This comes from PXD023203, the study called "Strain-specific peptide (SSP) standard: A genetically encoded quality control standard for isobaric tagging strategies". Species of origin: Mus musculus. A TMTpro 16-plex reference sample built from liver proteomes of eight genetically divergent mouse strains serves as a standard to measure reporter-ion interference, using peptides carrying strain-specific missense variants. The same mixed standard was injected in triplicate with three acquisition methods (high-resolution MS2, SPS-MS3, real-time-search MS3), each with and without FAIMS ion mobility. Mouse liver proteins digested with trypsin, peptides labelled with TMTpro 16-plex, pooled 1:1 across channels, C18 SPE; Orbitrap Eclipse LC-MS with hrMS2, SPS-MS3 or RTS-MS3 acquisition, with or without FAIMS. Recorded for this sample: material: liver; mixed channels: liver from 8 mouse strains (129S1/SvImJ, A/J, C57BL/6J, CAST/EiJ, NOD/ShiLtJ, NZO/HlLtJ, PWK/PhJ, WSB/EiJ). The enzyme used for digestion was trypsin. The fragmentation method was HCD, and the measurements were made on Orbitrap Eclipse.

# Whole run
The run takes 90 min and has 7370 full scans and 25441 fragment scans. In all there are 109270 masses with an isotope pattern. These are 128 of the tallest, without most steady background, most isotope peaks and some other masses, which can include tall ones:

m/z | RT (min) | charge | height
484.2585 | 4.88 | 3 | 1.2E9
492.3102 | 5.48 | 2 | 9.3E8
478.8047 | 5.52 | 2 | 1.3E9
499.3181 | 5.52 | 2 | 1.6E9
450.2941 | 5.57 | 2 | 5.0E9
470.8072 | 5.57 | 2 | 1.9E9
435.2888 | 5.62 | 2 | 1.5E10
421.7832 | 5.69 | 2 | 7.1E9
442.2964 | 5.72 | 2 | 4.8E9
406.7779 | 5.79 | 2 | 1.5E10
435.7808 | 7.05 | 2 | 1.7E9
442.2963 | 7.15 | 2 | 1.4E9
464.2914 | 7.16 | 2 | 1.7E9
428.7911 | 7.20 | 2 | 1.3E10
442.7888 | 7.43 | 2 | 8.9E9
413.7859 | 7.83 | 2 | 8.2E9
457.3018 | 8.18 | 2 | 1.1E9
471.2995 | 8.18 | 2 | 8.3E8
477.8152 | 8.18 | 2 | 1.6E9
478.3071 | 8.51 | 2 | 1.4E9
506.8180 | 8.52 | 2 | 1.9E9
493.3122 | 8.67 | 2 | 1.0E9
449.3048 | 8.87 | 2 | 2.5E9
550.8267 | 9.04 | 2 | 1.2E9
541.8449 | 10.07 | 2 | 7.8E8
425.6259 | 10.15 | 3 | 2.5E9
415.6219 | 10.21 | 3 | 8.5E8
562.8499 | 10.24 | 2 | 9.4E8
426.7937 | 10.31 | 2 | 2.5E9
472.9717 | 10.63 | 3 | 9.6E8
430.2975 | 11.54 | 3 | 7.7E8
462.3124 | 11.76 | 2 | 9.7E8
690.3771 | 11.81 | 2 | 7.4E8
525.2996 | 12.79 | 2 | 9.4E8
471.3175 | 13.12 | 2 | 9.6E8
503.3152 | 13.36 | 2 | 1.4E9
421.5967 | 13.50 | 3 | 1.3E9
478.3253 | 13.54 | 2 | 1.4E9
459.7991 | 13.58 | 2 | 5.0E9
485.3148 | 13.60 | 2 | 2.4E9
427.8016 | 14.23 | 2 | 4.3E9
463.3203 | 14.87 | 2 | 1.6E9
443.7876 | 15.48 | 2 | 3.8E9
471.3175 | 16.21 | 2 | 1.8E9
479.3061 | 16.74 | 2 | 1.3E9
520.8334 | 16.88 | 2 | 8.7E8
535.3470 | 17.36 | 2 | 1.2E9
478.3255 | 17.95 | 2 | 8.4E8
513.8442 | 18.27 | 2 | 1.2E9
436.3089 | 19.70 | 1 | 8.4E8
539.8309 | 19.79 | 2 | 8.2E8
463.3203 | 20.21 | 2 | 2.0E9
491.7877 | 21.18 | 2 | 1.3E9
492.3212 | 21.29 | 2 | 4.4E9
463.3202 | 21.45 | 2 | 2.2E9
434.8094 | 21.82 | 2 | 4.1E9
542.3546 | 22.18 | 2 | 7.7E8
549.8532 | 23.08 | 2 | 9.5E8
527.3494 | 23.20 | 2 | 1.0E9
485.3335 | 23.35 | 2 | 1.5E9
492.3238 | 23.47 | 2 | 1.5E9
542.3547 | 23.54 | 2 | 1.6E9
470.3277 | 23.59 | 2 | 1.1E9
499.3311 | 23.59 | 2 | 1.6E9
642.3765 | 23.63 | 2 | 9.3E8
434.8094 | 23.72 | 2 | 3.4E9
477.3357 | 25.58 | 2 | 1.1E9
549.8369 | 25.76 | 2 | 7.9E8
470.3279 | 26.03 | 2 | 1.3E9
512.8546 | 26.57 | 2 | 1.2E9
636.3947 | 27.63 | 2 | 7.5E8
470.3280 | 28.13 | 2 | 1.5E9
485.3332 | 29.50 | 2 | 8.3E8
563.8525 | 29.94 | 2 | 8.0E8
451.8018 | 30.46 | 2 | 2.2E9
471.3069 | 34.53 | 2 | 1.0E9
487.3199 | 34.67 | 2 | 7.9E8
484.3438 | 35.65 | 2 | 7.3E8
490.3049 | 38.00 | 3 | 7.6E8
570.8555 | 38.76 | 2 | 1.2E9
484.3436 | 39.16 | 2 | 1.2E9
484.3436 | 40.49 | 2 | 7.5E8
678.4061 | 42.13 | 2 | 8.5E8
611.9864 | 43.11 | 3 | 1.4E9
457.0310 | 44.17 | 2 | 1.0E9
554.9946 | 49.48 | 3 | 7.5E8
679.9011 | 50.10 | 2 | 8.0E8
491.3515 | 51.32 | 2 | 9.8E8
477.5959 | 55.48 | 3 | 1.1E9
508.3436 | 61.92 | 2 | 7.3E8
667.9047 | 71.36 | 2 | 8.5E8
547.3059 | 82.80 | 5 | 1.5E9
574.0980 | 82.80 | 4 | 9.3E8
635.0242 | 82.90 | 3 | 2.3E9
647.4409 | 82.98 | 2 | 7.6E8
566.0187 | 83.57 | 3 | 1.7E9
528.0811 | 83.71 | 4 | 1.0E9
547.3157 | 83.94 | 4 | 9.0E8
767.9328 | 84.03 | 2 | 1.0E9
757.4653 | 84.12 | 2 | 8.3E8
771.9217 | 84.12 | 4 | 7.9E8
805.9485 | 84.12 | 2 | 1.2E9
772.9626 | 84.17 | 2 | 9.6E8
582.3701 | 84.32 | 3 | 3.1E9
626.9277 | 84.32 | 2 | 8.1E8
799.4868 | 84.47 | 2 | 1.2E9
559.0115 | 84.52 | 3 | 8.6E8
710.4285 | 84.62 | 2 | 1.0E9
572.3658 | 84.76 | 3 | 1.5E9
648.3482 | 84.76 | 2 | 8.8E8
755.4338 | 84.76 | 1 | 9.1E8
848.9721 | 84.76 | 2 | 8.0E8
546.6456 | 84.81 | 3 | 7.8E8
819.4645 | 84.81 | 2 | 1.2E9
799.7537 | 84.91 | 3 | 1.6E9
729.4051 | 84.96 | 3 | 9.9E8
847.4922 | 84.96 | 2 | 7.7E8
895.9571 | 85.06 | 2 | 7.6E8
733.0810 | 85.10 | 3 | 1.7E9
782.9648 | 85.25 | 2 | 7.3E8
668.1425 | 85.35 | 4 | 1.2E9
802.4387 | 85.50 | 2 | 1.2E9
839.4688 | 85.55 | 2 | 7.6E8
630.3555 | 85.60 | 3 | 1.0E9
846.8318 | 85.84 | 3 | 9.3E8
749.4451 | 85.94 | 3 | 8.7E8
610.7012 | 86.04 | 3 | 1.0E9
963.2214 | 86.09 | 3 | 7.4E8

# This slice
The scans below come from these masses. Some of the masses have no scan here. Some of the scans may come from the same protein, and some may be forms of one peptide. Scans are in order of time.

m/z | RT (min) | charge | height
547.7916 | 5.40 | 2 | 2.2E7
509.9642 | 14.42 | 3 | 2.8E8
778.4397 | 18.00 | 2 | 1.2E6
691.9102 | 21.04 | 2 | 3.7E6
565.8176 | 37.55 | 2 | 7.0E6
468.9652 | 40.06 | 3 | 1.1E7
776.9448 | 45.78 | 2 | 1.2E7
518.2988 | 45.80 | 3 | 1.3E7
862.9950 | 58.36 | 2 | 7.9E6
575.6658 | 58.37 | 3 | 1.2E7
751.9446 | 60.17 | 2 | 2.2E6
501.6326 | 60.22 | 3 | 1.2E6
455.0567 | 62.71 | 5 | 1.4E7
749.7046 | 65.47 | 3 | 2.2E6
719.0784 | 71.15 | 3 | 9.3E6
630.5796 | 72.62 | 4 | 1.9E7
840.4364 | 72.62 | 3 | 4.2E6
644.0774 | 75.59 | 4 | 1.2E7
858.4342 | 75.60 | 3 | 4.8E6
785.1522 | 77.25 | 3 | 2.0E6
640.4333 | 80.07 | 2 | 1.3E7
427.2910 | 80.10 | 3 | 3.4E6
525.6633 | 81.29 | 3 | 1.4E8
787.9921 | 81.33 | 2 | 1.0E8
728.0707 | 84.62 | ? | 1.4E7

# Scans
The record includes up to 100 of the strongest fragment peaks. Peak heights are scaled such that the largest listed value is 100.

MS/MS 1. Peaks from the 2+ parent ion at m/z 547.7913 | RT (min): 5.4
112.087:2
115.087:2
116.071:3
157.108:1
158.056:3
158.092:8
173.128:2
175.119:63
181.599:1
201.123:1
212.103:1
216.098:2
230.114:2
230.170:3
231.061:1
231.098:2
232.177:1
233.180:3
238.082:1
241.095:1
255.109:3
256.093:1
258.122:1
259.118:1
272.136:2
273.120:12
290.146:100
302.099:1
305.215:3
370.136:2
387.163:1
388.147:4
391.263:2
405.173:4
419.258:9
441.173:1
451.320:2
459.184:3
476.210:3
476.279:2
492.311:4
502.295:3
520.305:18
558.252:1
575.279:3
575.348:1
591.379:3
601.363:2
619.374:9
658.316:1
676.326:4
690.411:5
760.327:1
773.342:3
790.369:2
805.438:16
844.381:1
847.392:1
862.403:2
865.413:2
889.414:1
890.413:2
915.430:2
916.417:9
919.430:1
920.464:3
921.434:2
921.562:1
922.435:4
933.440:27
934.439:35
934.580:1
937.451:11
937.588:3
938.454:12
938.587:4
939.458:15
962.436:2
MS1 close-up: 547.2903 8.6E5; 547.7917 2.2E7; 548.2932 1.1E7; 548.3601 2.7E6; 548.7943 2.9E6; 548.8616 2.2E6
Marked peaks: 175.119 y1, 290.146 y2, 405.173 y3, 476.210 y4, 575.279 y5, 676.326 y6, 419.258 b1, 520.305 b2, 619.374 b3, 690.411 b4, 805.438 b5, 920.464 b6, 157.108 y1-H2O, 158.092 y1-NH3, 272.136 y2-H2O, 273.120 y2-NH3, 387.163 y3-H2O, 388.147 y3-NH3, 459.184 y4-NH3, 558.252 y5-NH3, 658.316 y6-H2O, 502.295 b2-H2O, 601.363 b3-H2O, 391.263 a1, 492.311 a2, 591.379 a3, 173.128 int. TV-CO, 201.123 int. TV, 231.061 int. DD, 302.099 int. ADD, 112.087 immonium R-NH3, 305.215 intact tag
Plausible peptides:
- [TMTpro]-NTVADDR 99%

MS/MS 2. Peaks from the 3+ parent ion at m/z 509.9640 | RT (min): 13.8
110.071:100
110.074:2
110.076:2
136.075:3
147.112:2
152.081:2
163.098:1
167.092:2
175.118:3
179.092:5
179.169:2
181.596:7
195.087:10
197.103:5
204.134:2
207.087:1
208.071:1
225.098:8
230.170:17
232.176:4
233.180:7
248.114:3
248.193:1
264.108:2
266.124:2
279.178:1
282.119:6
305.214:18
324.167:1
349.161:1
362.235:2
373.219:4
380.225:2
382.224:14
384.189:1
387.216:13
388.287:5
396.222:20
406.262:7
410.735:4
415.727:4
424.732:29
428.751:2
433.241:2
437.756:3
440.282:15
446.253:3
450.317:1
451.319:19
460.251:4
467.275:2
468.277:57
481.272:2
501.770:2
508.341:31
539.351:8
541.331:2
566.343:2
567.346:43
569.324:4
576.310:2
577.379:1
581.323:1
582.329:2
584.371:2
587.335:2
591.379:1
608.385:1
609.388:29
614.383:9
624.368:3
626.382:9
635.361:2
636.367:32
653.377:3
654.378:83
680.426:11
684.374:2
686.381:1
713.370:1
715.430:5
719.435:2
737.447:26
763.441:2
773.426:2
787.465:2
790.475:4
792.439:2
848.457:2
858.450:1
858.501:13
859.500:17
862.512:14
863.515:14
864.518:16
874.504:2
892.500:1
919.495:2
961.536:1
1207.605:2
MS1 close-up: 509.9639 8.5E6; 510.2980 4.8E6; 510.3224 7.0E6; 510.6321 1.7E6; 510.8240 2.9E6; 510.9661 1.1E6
Marked peaks: 451.319 y1, 508.341 y2, 609.388 y3, 680.426 y4, 737.447 y5, 874.504 y6, 437.756 y6(2+), 961.536 y7, 481.272 y7(2+), 468.277 b1, 567.346 b2, 654.378 b3, 396.222 b4(2+), 848.457 b5, 424.732 b5(2+), 919.495 b6, 460.251 b6(2+), 591.379 y3-H2O, 719.435 y5-H2O, 428.751 y6-H2O(2+), 636.367 b3-H2O, 773.426 b4-H2O, 387.216 b4-H2O(2+), 415.727 b5-H2O(2+), 501.770 b7-H2O(2+), 440.282 a1, 539.351 a2, 626.382 a3, 167.092 int. HG-CO, 195.087 int. HG, 197.103 int. SH-CO, 207.087 int. SH-H2O, 225.098 int. SH, 264.108 int. SHG-H2O, 266.124 int. HGA, 282.119 int. SHG, 324.167 int. VSH, 110.071 immonium H, 136.075 immonium Y, 305.214 intact tag
Plausible peptides:
- [TMTpro]-YVSHGATGK[TMTpro] 99%

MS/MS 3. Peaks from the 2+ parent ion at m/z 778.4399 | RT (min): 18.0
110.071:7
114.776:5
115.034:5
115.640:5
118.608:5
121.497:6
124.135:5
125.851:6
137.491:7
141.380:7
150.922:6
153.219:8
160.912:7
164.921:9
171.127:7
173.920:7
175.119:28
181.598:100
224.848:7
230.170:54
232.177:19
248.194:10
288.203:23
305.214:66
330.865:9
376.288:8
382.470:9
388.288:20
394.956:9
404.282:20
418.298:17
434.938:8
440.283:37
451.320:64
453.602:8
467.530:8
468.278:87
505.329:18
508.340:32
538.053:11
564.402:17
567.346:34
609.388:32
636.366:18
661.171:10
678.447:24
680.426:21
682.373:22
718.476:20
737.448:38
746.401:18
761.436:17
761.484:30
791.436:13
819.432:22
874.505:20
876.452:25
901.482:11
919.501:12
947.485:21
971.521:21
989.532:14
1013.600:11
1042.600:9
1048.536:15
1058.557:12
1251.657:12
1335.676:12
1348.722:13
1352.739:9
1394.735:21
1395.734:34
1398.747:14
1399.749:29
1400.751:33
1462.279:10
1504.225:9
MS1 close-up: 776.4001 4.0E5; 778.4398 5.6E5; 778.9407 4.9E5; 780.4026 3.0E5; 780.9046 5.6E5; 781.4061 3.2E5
Relative to scan 2, this peptide measures about 28.00 Da heavier. The peaks in common include that scan's b1, b2, y1, y2, y3, y4, y5 and y6. Shifted by that mass: that scan's b3 to 682.373, b5 to 876.452, b6 to 947.485, y7 to 989.532.
Marked peaks: 451.320 y1, 508.340 y2, 609.388 y3, 680.426 y4, 737.448 y5, 874.505 y6, 989.532 y7, 468.278 b1, 567.346 b2, 682.373 b3, 819.432 b4, 876.452 b5, 947.485 b6, 1048.536 b7, 971.521 y7-H2O, 440.283 a1, 791.436 a4, 919.501 a6, 110.071 immonium H, 305.214 intact tag
Plausible peptides:
- [TMTpro]-YVS[Formyl]HGATGK[TMTpro] 90%

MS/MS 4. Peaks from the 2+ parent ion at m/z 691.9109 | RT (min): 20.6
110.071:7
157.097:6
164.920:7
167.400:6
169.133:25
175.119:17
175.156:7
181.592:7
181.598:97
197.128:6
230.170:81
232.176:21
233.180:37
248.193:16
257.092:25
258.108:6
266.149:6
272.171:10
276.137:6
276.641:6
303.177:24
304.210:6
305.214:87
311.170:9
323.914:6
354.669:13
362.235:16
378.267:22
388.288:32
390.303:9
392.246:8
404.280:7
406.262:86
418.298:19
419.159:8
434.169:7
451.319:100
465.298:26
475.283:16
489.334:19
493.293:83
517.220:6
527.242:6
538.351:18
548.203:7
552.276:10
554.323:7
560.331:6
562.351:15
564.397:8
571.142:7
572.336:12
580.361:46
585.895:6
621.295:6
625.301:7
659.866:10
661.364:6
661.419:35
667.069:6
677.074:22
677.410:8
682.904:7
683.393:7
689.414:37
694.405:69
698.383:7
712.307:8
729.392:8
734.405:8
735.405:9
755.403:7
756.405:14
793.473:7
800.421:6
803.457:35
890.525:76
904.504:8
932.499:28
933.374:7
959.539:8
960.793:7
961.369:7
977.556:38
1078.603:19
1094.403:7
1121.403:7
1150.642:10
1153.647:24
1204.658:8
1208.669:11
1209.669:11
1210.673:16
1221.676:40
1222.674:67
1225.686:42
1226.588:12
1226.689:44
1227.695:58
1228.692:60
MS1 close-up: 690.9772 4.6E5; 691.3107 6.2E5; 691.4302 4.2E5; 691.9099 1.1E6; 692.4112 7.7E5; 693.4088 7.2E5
Marked peaks: 451.319 y1, 580.361 y2, 694.405 y3, 793.473 y4, 890.525 y5, 977.556 y6, 406.262 b1, 493.293 b2, 689.414 b4, 803.457 b5, 932.499 b6, 959.539 y6-H2O, 475.283 b2-H2O, 572.336 b3-H2O, 378.267 a1, 465.298 a2, 562.351 a3, 661.419 a4, 904.504 a6, 682.904 precursor-H2O(2+), 683.393 precursor-NH3(2+), 311.170 int. PVN, 305.214 intact tag
Plausible peptides:
- [TMTpro]-TSPVNEK[TMTpro] 99%

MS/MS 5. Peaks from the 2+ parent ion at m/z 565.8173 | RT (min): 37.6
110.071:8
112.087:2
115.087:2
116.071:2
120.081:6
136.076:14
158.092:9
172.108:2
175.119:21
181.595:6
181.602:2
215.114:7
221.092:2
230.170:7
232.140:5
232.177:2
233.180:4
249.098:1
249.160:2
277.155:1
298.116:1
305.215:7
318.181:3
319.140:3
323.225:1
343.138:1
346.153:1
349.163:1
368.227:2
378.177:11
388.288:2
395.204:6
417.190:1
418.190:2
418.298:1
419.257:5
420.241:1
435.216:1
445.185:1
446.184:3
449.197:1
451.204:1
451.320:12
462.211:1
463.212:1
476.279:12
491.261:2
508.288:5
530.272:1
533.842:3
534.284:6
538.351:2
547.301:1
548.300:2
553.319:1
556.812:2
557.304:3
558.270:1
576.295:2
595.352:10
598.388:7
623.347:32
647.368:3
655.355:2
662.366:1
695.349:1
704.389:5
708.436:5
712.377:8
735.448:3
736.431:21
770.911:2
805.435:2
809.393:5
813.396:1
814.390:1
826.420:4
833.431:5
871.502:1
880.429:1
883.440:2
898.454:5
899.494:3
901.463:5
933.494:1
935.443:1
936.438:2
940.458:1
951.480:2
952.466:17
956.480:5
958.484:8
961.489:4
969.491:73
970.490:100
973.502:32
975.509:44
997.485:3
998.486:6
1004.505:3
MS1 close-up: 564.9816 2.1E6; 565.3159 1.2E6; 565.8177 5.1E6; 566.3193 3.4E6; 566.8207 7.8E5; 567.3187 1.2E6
Marked peaks: 175.119 y1, 232.140 y2, 395.204 y3, 508.288 y4, 655.355 y5, 712.377 y6, 419.257 b1, 476.279 b2, 623.347 b3, 736.431 b4, 899.494 b5, 158.092 y1-NH3, 215.114 y2-NH3, 378.177 y3-NH3, 491.261 y4-NH3, 695.349 y6-NH3, 595.352 a3, 708.436 a4, 871.502 a5, 556.812 precursor-H2O(2+), 557.304 precursor-NH3(2+), 318.181 int. GFI, 112.087 immonium R-NH3, 120.081 immonium F, 136.076 immonium Y, 305.215 intact tag
Plausible peptides:
- [TMTpro]-NGFIYGR 99%

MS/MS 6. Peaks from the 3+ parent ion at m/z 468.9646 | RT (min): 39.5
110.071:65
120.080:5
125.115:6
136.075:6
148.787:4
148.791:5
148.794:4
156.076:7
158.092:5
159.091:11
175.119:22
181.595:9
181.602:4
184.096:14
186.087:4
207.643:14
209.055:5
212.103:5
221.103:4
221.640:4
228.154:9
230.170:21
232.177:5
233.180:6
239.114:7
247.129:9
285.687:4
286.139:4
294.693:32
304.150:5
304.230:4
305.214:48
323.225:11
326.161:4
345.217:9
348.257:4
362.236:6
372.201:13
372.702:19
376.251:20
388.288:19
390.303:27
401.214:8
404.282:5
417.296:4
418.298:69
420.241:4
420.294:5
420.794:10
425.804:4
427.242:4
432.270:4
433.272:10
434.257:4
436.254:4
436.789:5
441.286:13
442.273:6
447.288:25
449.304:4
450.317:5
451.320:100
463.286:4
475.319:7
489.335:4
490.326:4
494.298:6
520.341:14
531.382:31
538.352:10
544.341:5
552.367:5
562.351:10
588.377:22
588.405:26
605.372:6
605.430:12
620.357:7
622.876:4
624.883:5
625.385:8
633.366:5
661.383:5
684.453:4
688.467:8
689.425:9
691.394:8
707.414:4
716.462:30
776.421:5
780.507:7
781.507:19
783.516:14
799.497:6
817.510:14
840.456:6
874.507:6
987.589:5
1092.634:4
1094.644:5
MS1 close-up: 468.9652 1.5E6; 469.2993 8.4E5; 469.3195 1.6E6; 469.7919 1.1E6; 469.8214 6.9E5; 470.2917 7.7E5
Marked peaks: 451.320 y1, 588.377 y2, 294.693 y2(2+), 689.425 y3, 345.217 y3(2+), 874.507 y5, 987.589 y6, 494.298 y6(2+), 418.298 b1, 531.382 b2, 588.405 b3, 716.462 b4, 817.510 b5, 799.497 b5-H2O, 390.303 a1, 688.467 a4, 463.286 precursor-NH3(3+), 158.092 int. GQ-CO, 186.087 int. GQ, 221.103 int. TH-H2O, 239.114 int. TH, 110.071 immonium H, 305.214 intact tag
Plausible peptides:
- [TMTpro]-ILGQTHK[TMTpro] 99%

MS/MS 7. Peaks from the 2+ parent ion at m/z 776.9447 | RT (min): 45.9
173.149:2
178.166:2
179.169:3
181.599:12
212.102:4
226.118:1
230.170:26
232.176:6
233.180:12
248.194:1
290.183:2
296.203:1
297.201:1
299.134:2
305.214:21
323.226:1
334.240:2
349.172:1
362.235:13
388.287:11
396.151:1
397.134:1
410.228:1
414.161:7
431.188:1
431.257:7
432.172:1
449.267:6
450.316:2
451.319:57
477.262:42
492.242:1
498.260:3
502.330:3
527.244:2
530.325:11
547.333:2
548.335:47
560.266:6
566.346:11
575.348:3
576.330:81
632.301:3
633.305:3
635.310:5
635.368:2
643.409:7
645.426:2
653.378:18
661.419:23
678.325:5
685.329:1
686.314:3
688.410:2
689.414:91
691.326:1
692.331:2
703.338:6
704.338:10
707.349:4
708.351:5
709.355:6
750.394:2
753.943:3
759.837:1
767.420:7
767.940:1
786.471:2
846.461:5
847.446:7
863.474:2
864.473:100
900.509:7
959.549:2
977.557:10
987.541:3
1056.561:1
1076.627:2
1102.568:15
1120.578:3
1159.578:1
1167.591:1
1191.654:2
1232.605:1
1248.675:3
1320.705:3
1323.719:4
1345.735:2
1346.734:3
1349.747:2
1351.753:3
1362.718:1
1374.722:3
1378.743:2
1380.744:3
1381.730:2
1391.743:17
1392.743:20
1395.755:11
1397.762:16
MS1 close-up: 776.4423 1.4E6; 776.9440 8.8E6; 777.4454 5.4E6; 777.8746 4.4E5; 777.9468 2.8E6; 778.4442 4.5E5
Marked peaks: 451.319 y1, 566.346 y2, 653.378 y3, 767.420 y4, 864.473 y5, 977.557 y6, 1076.627 y7, 1191.654 y8, 362.235 b1, 477.262 b2, 576.330 b3, 689.414 b4, 786.471 b5, 900.509 b6, 987.541 b7, 1102.568 b8, 635.368 y3-H2O, 750.394 y4-NH3, 846.461 y5-H2O, 847.446 y5-NH3, 959.549 y6-H2O, 334.240 a1, 449.267 a2, 548.335 a3, 661.419 a4, 767.940 precursor-H2O(2+), 212.102 int. PN, 299.134 int. PNS, 414.161 int. PNSD, 305.214 intact tag
Plausible peptides:
- [TMTpro]-GS[Formyl]VLPNSDK[TMTpro] 90%

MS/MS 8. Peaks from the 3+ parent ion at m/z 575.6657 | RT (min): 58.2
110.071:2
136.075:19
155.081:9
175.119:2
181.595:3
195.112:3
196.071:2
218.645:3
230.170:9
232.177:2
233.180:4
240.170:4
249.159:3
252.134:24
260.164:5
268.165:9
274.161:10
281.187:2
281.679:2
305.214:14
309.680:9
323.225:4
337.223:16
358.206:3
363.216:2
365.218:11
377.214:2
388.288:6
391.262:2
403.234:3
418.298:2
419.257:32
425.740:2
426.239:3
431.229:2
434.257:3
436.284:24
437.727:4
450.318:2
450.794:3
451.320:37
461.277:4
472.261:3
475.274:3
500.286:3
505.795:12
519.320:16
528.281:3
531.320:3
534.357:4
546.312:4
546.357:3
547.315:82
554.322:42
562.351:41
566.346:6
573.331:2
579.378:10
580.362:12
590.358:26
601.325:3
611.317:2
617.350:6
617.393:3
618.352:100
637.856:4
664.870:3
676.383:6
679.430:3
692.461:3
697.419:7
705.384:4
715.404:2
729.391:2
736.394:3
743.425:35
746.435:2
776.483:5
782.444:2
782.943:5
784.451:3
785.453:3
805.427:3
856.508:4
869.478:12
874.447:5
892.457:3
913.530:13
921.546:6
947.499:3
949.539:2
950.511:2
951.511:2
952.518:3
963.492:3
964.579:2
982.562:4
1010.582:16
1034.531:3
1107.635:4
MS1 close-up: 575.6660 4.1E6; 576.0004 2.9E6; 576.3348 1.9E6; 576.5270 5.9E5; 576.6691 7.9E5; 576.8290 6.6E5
Marked peaks: 451.320 y1, 580.362 y2, 743.425 y3, 856.508 y4, 913.530 y5, 1010.582 y6, 505.795 y6(2+), 1107.635 y7, 554.322 y7(2+), 419.257 b1, 547.315 b2, 618.352 b3, 715.404 b4, 869.478 b6, 982.562 b7, 562.351 y2-H2O, 281.679 y2-H2O(2+), 601.325 b3-NH3, 391.262 a1, 519.320 a2, 590.358 a3, 155.081 int. PG, 195.112 int. PP, 252.134 int. PPG, 268.165 int. PGL, 365.218 int. PPGL, 431.229 int. PGLY, 528.281 int. PPGLY, 136.075 immonium Y, 305.214 intact tag
Plausible peptides:
- [TMTpro]-NQAPPGLYT[Formyl]K[TMTpro] 90%

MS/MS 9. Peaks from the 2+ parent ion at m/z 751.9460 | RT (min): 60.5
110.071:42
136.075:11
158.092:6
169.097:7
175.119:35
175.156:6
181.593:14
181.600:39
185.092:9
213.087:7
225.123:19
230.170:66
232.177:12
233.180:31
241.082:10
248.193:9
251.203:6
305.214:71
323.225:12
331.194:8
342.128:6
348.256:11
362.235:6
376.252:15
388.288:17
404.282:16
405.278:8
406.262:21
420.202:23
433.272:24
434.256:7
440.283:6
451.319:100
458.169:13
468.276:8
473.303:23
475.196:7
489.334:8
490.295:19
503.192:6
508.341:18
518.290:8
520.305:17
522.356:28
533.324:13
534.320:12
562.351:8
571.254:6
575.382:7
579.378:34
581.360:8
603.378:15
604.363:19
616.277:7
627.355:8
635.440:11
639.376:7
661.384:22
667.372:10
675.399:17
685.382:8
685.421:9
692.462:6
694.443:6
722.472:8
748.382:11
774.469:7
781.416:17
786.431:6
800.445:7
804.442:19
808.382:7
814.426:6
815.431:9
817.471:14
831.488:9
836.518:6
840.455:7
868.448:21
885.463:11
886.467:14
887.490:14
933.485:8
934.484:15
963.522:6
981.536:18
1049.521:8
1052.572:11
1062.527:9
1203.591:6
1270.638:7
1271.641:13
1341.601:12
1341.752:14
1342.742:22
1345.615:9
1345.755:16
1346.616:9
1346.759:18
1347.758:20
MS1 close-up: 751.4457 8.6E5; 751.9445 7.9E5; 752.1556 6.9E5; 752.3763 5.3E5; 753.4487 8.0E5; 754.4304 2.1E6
Marked peaks: 451.319 y1, 522.356 y2, 635.440 y3, 722.472 y4, 836.518 y5, 406.262 b1, 520.305 b2, 667.372 b3, 781.416 b4, 868.448 b5, 981.536 b6, 1052.572 b7, 963.522 b6-H2O, 639.376 a3, 840.455 a5, 305.214 intact tag
Plausible peptides:
- [TMTpro]-TNFNSLAK[TMTpro] 99%

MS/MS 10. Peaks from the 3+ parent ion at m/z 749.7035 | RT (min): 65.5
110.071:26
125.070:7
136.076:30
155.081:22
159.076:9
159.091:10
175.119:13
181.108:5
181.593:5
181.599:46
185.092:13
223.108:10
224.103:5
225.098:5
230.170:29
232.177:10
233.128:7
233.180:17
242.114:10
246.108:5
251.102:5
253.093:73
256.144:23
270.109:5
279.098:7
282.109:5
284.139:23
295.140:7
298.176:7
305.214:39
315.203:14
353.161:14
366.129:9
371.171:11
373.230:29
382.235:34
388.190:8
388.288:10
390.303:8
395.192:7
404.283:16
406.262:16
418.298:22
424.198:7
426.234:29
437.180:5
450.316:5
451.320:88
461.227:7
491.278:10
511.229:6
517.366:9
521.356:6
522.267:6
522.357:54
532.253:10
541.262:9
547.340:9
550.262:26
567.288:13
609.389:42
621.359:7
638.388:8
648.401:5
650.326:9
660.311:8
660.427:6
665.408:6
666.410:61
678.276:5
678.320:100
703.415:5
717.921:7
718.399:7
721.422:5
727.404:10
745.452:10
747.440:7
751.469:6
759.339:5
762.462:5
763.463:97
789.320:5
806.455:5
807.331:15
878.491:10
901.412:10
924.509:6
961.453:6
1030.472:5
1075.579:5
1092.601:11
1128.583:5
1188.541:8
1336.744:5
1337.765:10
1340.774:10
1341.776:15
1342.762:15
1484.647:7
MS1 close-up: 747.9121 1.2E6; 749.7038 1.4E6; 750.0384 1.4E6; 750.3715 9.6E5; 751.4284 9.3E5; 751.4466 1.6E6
Marked peaks: 451.320 y1, 522.357 y2, 609.389 y3, 666.410 y4, 763.463 y5, 382.235 y5(2+), 878.491 y6, 1128.583 y8, 253.093 b2, 437.180 b4, 550.262 b5, 678.320 b6, 388.190 b7(2+), 961.453 b8, 1484.647 b13, 648.401 y4-H2O, 745.452 y5-H2O, 373.230 y5-H2O(2+), 532.253 b5-H2O, 660.311 b6-H2O, 1030.472 b9-H2O, 1188.541 b11-H2O, 225.098 a2, 522.267 a5, 650.326 a6, 155.081 int. PG, 159.076 int. SA, 185.092 int. PS, 223.108 int. SY-CO, 224.103 int. PGS-H2O, 242.114 int. PGS, 246.108 int. SAS, 251.102 int. SY, 256.144 int. PW-CO, 270.109 int. DPG, 279.098 int. YD, 284.139 int. PW, 298.176 int. PSL, 353.161 int. PWS-H2O, 366.129 int. SYD, 371.171 int. PWS, 426.234 int. PSLQ, 110.071 immonium H, 136.076 immonium Y, 159.091 immonium W, 305.214 intact tag
Plausible peptides:
- HDPSLQPWSASYDPGSAK[TMTpro] 99%

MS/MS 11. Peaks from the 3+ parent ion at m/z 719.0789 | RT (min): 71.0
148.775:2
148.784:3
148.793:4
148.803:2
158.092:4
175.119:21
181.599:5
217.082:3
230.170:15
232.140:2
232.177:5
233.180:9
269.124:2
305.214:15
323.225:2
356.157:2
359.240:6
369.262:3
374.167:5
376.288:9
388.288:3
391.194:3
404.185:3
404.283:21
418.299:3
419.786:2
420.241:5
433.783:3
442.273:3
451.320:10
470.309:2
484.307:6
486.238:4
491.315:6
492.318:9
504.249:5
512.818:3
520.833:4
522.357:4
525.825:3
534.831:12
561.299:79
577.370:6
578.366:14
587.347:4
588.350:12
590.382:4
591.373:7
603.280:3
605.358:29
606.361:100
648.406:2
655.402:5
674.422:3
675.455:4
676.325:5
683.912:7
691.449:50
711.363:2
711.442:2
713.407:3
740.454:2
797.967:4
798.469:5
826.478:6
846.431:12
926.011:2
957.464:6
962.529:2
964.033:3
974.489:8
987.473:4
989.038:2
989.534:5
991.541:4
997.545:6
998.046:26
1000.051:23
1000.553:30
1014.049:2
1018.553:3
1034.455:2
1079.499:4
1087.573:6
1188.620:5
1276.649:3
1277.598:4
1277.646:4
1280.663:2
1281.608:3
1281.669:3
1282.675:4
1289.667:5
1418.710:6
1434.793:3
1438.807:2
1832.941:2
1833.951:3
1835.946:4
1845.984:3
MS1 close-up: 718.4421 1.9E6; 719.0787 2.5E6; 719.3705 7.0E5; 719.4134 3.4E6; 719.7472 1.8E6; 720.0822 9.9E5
Marked peaks: 175.119 y1, 391.194 y3, 561.299 y5, 676.325 y6, 846.431 y8, 974.489 y9, 1087.573 y10, 1188.620 y11, 1289.667 y12, 1418.710 y13, 369.262 b1(2+), 433.783 b2(2+), 484.307 b3(2+), 534.831 b4(2+), 591.373 b5(2+), 655.402 b6(2+), 683.912 b7(2+), 740.454 b8(2+), 797.967 b9(2+), 826.478 b10(2+), 158.092 y1-NH3, 374.167 y3-NH3, 957.464 y9-NH3, 525.825 b4-H2O(2+), 713.407 precursor-NH3(3+), 305.214 intact tag, 798.469 b9(2+) iso1
Plausible peptides:
- [TMTpro]-K[TMTpro]ETTIQGLDGLSER 99%

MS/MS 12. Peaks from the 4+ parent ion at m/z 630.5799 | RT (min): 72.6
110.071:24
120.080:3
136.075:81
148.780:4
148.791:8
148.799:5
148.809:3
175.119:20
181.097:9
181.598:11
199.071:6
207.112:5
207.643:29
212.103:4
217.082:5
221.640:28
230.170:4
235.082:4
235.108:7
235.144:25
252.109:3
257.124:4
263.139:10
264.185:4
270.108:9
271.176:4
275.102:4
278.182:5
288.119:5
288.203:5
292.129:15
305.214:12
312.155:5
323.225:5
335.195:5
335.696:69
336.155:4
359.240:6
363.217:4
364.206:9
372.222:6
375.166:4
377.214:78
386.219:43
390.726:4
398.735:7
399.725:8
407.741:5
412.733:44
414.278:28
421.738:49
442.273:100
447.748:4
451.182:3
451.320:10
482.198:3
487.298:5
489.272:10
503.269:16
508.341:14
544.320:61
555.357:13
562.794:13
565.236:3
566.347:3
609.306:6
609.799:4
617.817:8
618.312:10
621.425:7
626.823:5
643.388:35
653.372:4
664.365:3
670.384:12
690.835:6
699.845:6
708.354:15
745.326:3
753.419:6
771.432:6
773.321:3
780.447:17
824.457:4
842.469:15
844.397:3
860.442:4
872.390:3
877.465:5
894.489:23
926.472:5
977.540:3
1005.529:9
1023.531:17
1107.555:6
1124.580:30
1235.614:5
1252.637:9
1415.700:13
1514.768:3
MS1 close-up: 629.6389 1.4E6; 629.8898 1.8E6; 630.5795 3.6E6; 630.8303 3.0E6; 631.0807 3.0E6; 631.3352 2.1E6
Marked peaks: 175.119 y1, 288.203 y2, 359.240 y3, 487.298 y4, 544.320 y5, 643.388 y6, 780.447 y7, 390.726 y7(2+), 894.489 y8, 447.748 y8(2+), 1023.531 y9, 1124.580 y10, 562.794 y10(2+), 1252.637 y11, 626.823 y11(2+), 1415.700 y12, 708.354 y12(2+), 1514.768 y13, 442.273 b1, 221.640 b1(2+), 555.357 b2, 278.182 b2(2+), 670.384 b3, 335.696 b3(2+), 771.432 b4, 386.219 b4(2+), 842.469 b5, 421.738 b5(2+), 1005.529 b6, 503.269 b6(2+), 271.176 y2-NH3, 877.465 y8-NH3, 1107.555 y10-NH3, 1235.614 y11-NH3, 617.817 y11-H2O(2+), 618.312 y11-NH3(2+), 699.845 y12-NH3(2+), 753.419 b4-H2O, 377.214 b4-H2O(2+), 824.457 b5-H2O, 412.733 b5-H2O(2+), 414.278 a1, 977.540 a6, 199.071 int. DT-H2O, 207.112 int. AY-CO, 217.082 int. DT, 235.108 int. AY, 235.144 int. YV-CO, 252.109 int. NH, 257.124 int. GQA, 263.139 int. YV, 270.108 int. DTA-H2O, 288.119 int. DTA, 292.129 int. YQ, 336.155 int. TAY, 451.182 int. DTAY, 482.198 int. TENH, 110.071 immonium H, 136.075 immonium Y, 305.214 intact tag
Plausible peptides:
- [TMTpro]-HIDTAYVYQTENHVGQAIR 99%

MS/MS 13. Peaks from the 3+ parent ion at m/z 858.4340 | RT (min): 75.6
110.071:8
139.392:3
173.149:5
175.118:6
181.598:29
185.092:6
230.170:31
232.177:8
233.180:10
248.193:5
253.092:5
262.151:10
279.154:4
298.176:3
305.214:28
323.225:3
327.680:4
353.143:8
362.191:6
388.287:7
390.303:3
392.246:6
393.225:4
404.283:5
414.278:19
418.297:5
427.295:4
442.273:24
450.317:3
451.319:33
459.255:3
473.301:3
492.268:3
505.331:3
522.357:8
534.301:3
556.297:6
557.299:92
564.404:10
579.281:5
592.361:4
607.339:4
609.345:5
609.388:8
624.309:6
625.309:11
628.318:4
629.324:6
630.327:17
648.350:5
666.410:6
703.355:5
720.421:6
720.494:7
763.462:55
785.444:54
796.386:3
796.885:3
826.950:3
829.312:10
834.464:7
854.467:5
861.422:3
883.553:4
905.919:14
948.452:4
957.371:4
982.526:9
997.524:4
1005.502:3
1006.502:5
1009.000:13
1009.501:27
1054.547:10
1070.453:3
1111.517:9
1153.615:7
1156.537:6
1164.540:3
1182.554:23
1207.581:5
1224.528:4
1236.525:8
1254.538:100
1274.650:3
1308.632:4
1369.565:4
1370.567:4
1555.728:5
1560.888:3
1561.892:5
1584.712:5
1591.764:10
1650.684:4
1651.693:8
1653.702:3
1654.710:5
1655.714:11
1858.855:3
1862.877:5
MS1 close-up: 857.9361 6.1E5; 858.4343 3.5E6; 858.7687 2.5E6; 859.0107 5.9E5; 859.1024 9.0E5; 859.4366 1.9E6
Compared with scan 10, this peptide measures about 326.19 Da heavier. Recurring here: scan 10's y1, y2, y3, y4 and y5.
Marked peaks: 451.319 y1, 522.357 y2, 609.388 y3, 666.410 y4, 763.462 y5, 1308.632 y10, 1591.764 y12, 796.386 y12(2+), 1009.000 y16(2+), 442.273 b1, 557.299 b2, 279.154 b2(2+), 327.680 b3(2+), 854.467 b5, 982.526 b6, 905.919 b13(2+), 505.331 y2-NH3, 592.361 y3-NH3, 362.191 b4-H2O(2+), 414.278 a1, 298.176 int. PSL, 110.071 immonium H, 305.214 intact tag, 796.885 y12(2+) iso1, 1009.501 y16(2+) iso1
Plausible peptides:
- [TMTpro]-HDPSLQPWSASYDPGSAK[TMTpro] with a sodium ion in place of a proton (+21.982 Da) (unlocalised) 90%

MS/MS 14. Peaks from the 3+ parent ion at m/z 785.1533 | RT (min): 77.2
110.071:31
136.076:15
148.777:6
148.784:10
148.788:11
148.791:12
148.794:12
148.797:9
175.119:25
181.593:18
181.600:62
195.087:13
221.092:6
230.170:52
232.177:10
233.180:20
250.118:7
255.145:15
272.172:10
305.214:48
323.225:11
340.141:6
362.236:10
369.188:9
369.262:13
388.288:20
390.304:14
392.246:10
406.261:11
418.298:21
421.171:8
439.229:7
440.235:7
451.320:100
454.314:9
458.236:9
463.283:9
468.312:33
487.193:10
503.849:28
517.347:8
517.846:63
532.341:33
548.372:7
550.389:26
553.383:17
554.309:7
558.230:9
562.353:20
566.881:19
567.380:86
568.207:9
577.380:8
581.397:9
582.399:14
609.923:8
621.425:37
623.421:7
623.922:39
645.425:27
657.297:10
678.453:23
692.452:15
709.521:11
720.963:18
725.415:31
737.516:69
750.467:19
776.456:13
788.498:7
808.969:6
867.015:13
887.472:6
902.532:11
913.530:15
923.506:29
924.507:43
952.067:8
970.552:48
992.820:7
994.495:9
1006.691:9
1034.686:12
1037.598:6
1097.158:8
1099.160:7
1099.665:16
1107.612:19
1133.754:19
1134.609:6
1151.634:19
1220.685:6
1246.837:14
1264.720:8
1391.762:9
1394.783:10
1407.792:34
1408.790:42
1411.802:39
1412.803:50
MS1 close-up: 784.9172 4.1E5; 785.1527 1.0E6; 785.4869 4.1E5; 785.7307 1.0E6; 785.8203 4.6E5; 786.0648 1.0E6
Marked peaks: 451.320 y1, 550.389 y2, 621.425 y3, 750.467 y4, 913.530 y5, 970.552 y6, 1107.612 y7, 554.309 y7(2+), 1220.685 y8, 808.969 y12(2+), 737.516 b1, 369.262 b1(2+), 468.312 b3(2+), 1034.686 b4, 517.846 b4(2+), 1133.754 b5, 567.380 b5(2+), 1246.837 b6, 623.922 b6(2+), 692.452 b7(2+), 720.963 b8(2+), 867.015 b10(2+), 902.532 b11(2+), 952.067 b12(2+), 709.521 a1, 1006.691 a4, 421.171 int. GYEA, 487.193 int. HGYE, 110.071 immonium H, 136.076 immonium Y, 305.214 intact tag
Plausible peptides:
- [TMTpro]-K[TMTpro]PTVVLHGYEAVK[TMTpro] 99%

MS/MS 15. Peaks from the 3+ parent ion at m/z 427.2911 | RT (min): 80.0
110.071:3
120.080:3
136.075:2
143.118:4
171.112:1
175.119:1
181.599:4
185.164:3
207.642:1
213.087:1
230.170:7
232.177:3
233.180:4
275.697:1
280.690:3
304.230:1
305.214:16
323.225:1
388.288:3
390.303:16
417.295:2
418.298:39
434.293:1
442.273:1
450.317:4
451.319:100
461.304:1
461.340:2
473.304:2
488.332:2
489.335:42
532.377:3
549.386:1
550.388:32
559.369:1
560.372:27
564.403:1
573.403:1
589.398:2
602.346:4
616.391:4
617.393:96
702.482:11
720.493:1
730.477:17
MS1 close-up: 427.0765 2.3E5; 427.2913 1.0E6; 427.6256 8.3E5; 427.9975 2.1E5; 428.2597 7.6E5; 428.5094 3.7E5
Marked peaks: 451.319 y1, 550.388 y2, 275.697 y2(2+), 720.493 y4, 418.298 b1, 489.335 b2, 560.372 b3, 617.393 b4, 730.477 b5, 434.293 y1-NH3, 702.482 y4-H2O, 390.303 a1, 461.340 a2, 532.377 a3, 589.398 a4, 143.118 int. GL-CO, 171.112 int. GL, 305.214 intact tag
Plausible peptides:
- [TMTpro]-IAAGLVK[TMTpro] 99%

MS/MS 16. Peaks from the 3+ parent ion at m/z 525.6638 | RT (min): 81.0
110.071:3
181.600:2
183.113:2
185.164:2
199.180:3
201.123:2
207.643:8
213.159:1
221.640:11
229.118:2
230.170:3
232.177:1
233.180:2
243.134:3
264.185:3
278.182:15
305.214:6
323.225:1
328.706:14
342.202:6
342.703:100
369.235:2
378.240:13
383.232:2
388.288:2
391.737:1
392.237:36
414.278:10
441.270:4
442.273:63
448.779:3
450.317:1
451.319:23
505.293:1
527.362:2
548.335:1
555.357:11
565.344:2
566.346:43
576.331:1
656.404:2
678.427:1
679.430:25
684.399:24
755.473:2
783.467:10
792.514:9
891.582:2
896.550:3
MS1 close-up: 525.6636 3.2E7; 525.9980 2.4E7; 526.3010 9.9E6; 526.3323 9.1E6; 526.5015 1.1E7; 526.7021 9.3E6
Marked peaks: 451.319 y1, 566.346 y2, 679.430 y3, 792.514 y4, 891.582 y5, 442.273 b1, 221.640 b1(2+), 555.357 b2, 278.182 b2(2+), 684.399 b3, 342.703 b3(2+), 783.467 b4, 392.237 b4(2+), 896.550 b5, 448.779 b5(2+), 548.335 y2-H2O, 383.232 b4-H2O(2+), 414.278 a1, 527.362 a2, 656.404 a3, 755.473 a4, 185.164 int. VL-CO, 201.123 int. EV-CO, 213.159 int. VL, 229.118 int. EV, 243.134 int. IE, 342.202 int. IEV, 441.270 int. VLID, 110.071 immonium H, 305.214 intact tag
Plausible peptides:
- [TMTpro]-HIEVLIDK[TMTpro] 99%

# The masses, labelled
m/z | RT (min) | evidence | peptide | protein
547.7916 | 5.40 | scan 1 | [TMTpro]-NTVADDR | Pm20d1
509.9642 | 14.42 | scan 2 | [TMTpro]-YVSHGATGK[TMTpro] | Ass1
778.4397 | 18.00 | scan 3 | [TMTpro]-YVS[Formyl]HGATGK[TMTpro] | Ass1
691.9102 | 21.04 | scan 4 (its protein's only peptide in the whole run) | [TMTpro]-TSPVNEK[TMTpro] | Agt (rests on one peptide)
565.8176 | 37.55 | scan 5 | [TMTpro]-NGFIYGR | Pm20d1
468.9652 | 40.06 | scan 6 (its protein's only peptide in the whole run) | [TMTpro]-ILGQTHK[TMTpro] | G6pc1 (rests on one peptide)
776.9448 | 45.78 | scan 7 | [TMTpro]-GS[Formyl]VLPNSDK[TMTpro] | Scp2
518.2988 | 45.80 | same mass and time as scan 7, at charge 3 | [TMTpro]-GS[Formyl]VLPNSDK[TMTpro] | Scp2
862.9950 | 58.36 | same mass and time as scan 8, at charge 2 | [TMTpro]-NQAPPGLYT[Formyl]K[TMTpro] | Ass1
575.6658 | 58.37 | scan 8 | [TMTpro]-NQAPPGLYT[Formyl]K[TMTpro] | Ass1
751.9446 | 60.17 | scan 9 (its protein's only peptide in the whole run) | [TMTpro]-TNFNSLAK[TMTpro] | Abhd11 (rests on one peptide)
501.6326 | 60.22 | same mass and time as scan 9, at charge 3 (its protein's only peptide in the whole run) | [TMTpro]-TNFNSLAK[TMTpro] | Abhd11 (rests on one peptide)
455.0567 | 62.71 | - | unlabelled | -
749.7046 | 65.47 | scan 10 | HDPSLQPWSASYDPGSAK[TMTpro] | Ca3
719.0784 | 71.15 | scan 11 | [TMTpro]-K[TMTpro]ETTIQGLDGLSER | Aldob
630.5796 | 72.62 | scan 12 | [TMTpro]-HIDTAYVYQTENHVGQAIR | Akr1c19
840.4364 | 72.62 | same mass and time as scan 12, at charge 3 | [TMTpro]-HIDTAYVYQTENHVGQAIR | Akr1c19
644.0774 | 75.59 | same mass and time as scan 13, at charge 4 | [TMTpro]-HDPSLQPWSASYDPGSAK[TMTpro] + a sodium ion in place of a proton (+21.982 Da) (site open) | Ca3
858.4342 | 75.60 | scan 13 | [TMTpro]-HDPSLQPWSASYDPGSAK[TMTpro] plus a sodium ion in place of a proton (+21.982 Da), site not determined | Ca3
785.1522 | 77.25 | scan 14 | [TMTpro]-K[TMTpro]PTVVLHGYEAVK[TMTpro] | Cyp2c37 (or a close relative)
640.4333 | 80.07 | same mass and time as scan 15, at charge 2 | [TMTpro]-IAAGLVK[TMTpro] | Akr1c19
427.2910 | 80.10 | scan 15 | [TMTpro]-IAAGLVK[TMTpro] | Akr1c19
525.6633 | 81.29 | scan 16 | [TMTpro]-HIEVLIDK[TMTpro] | Scp2
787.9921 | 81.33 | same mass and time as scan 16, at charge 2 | [TMTpro]-HIEVLIDK[TMTpro] | Scp2
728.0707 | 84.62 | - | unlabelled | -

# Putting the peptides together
- Scans 1 and 5: 2 peptides of N-fatty-acyl-amino acid synthase/hydrolase PM20D1 (Pm20d1, Q8C165). These scans cover residues 147-153 and 380-386 of its 503 residues.
- Scans 2, 3 and 8: 2 peptides of Argininosuccinate synthase (Ass1, P16460). These scans cover residues 113-121 and 200-209 of its 412 residues.
- Scans 7 and 16: 2 peptides of Sterol carrier protein 2 (Scp2, P32020). These scans cover residues 143-150 and 483-491 of its 547 residues.
- Scans 12 and 15: 2 peptides of Aldo-keto reductase family 1, member C19 (Akr1c19, G3X9Y6). These scans cover residues 48-66 and 69-75 of its 323 residues.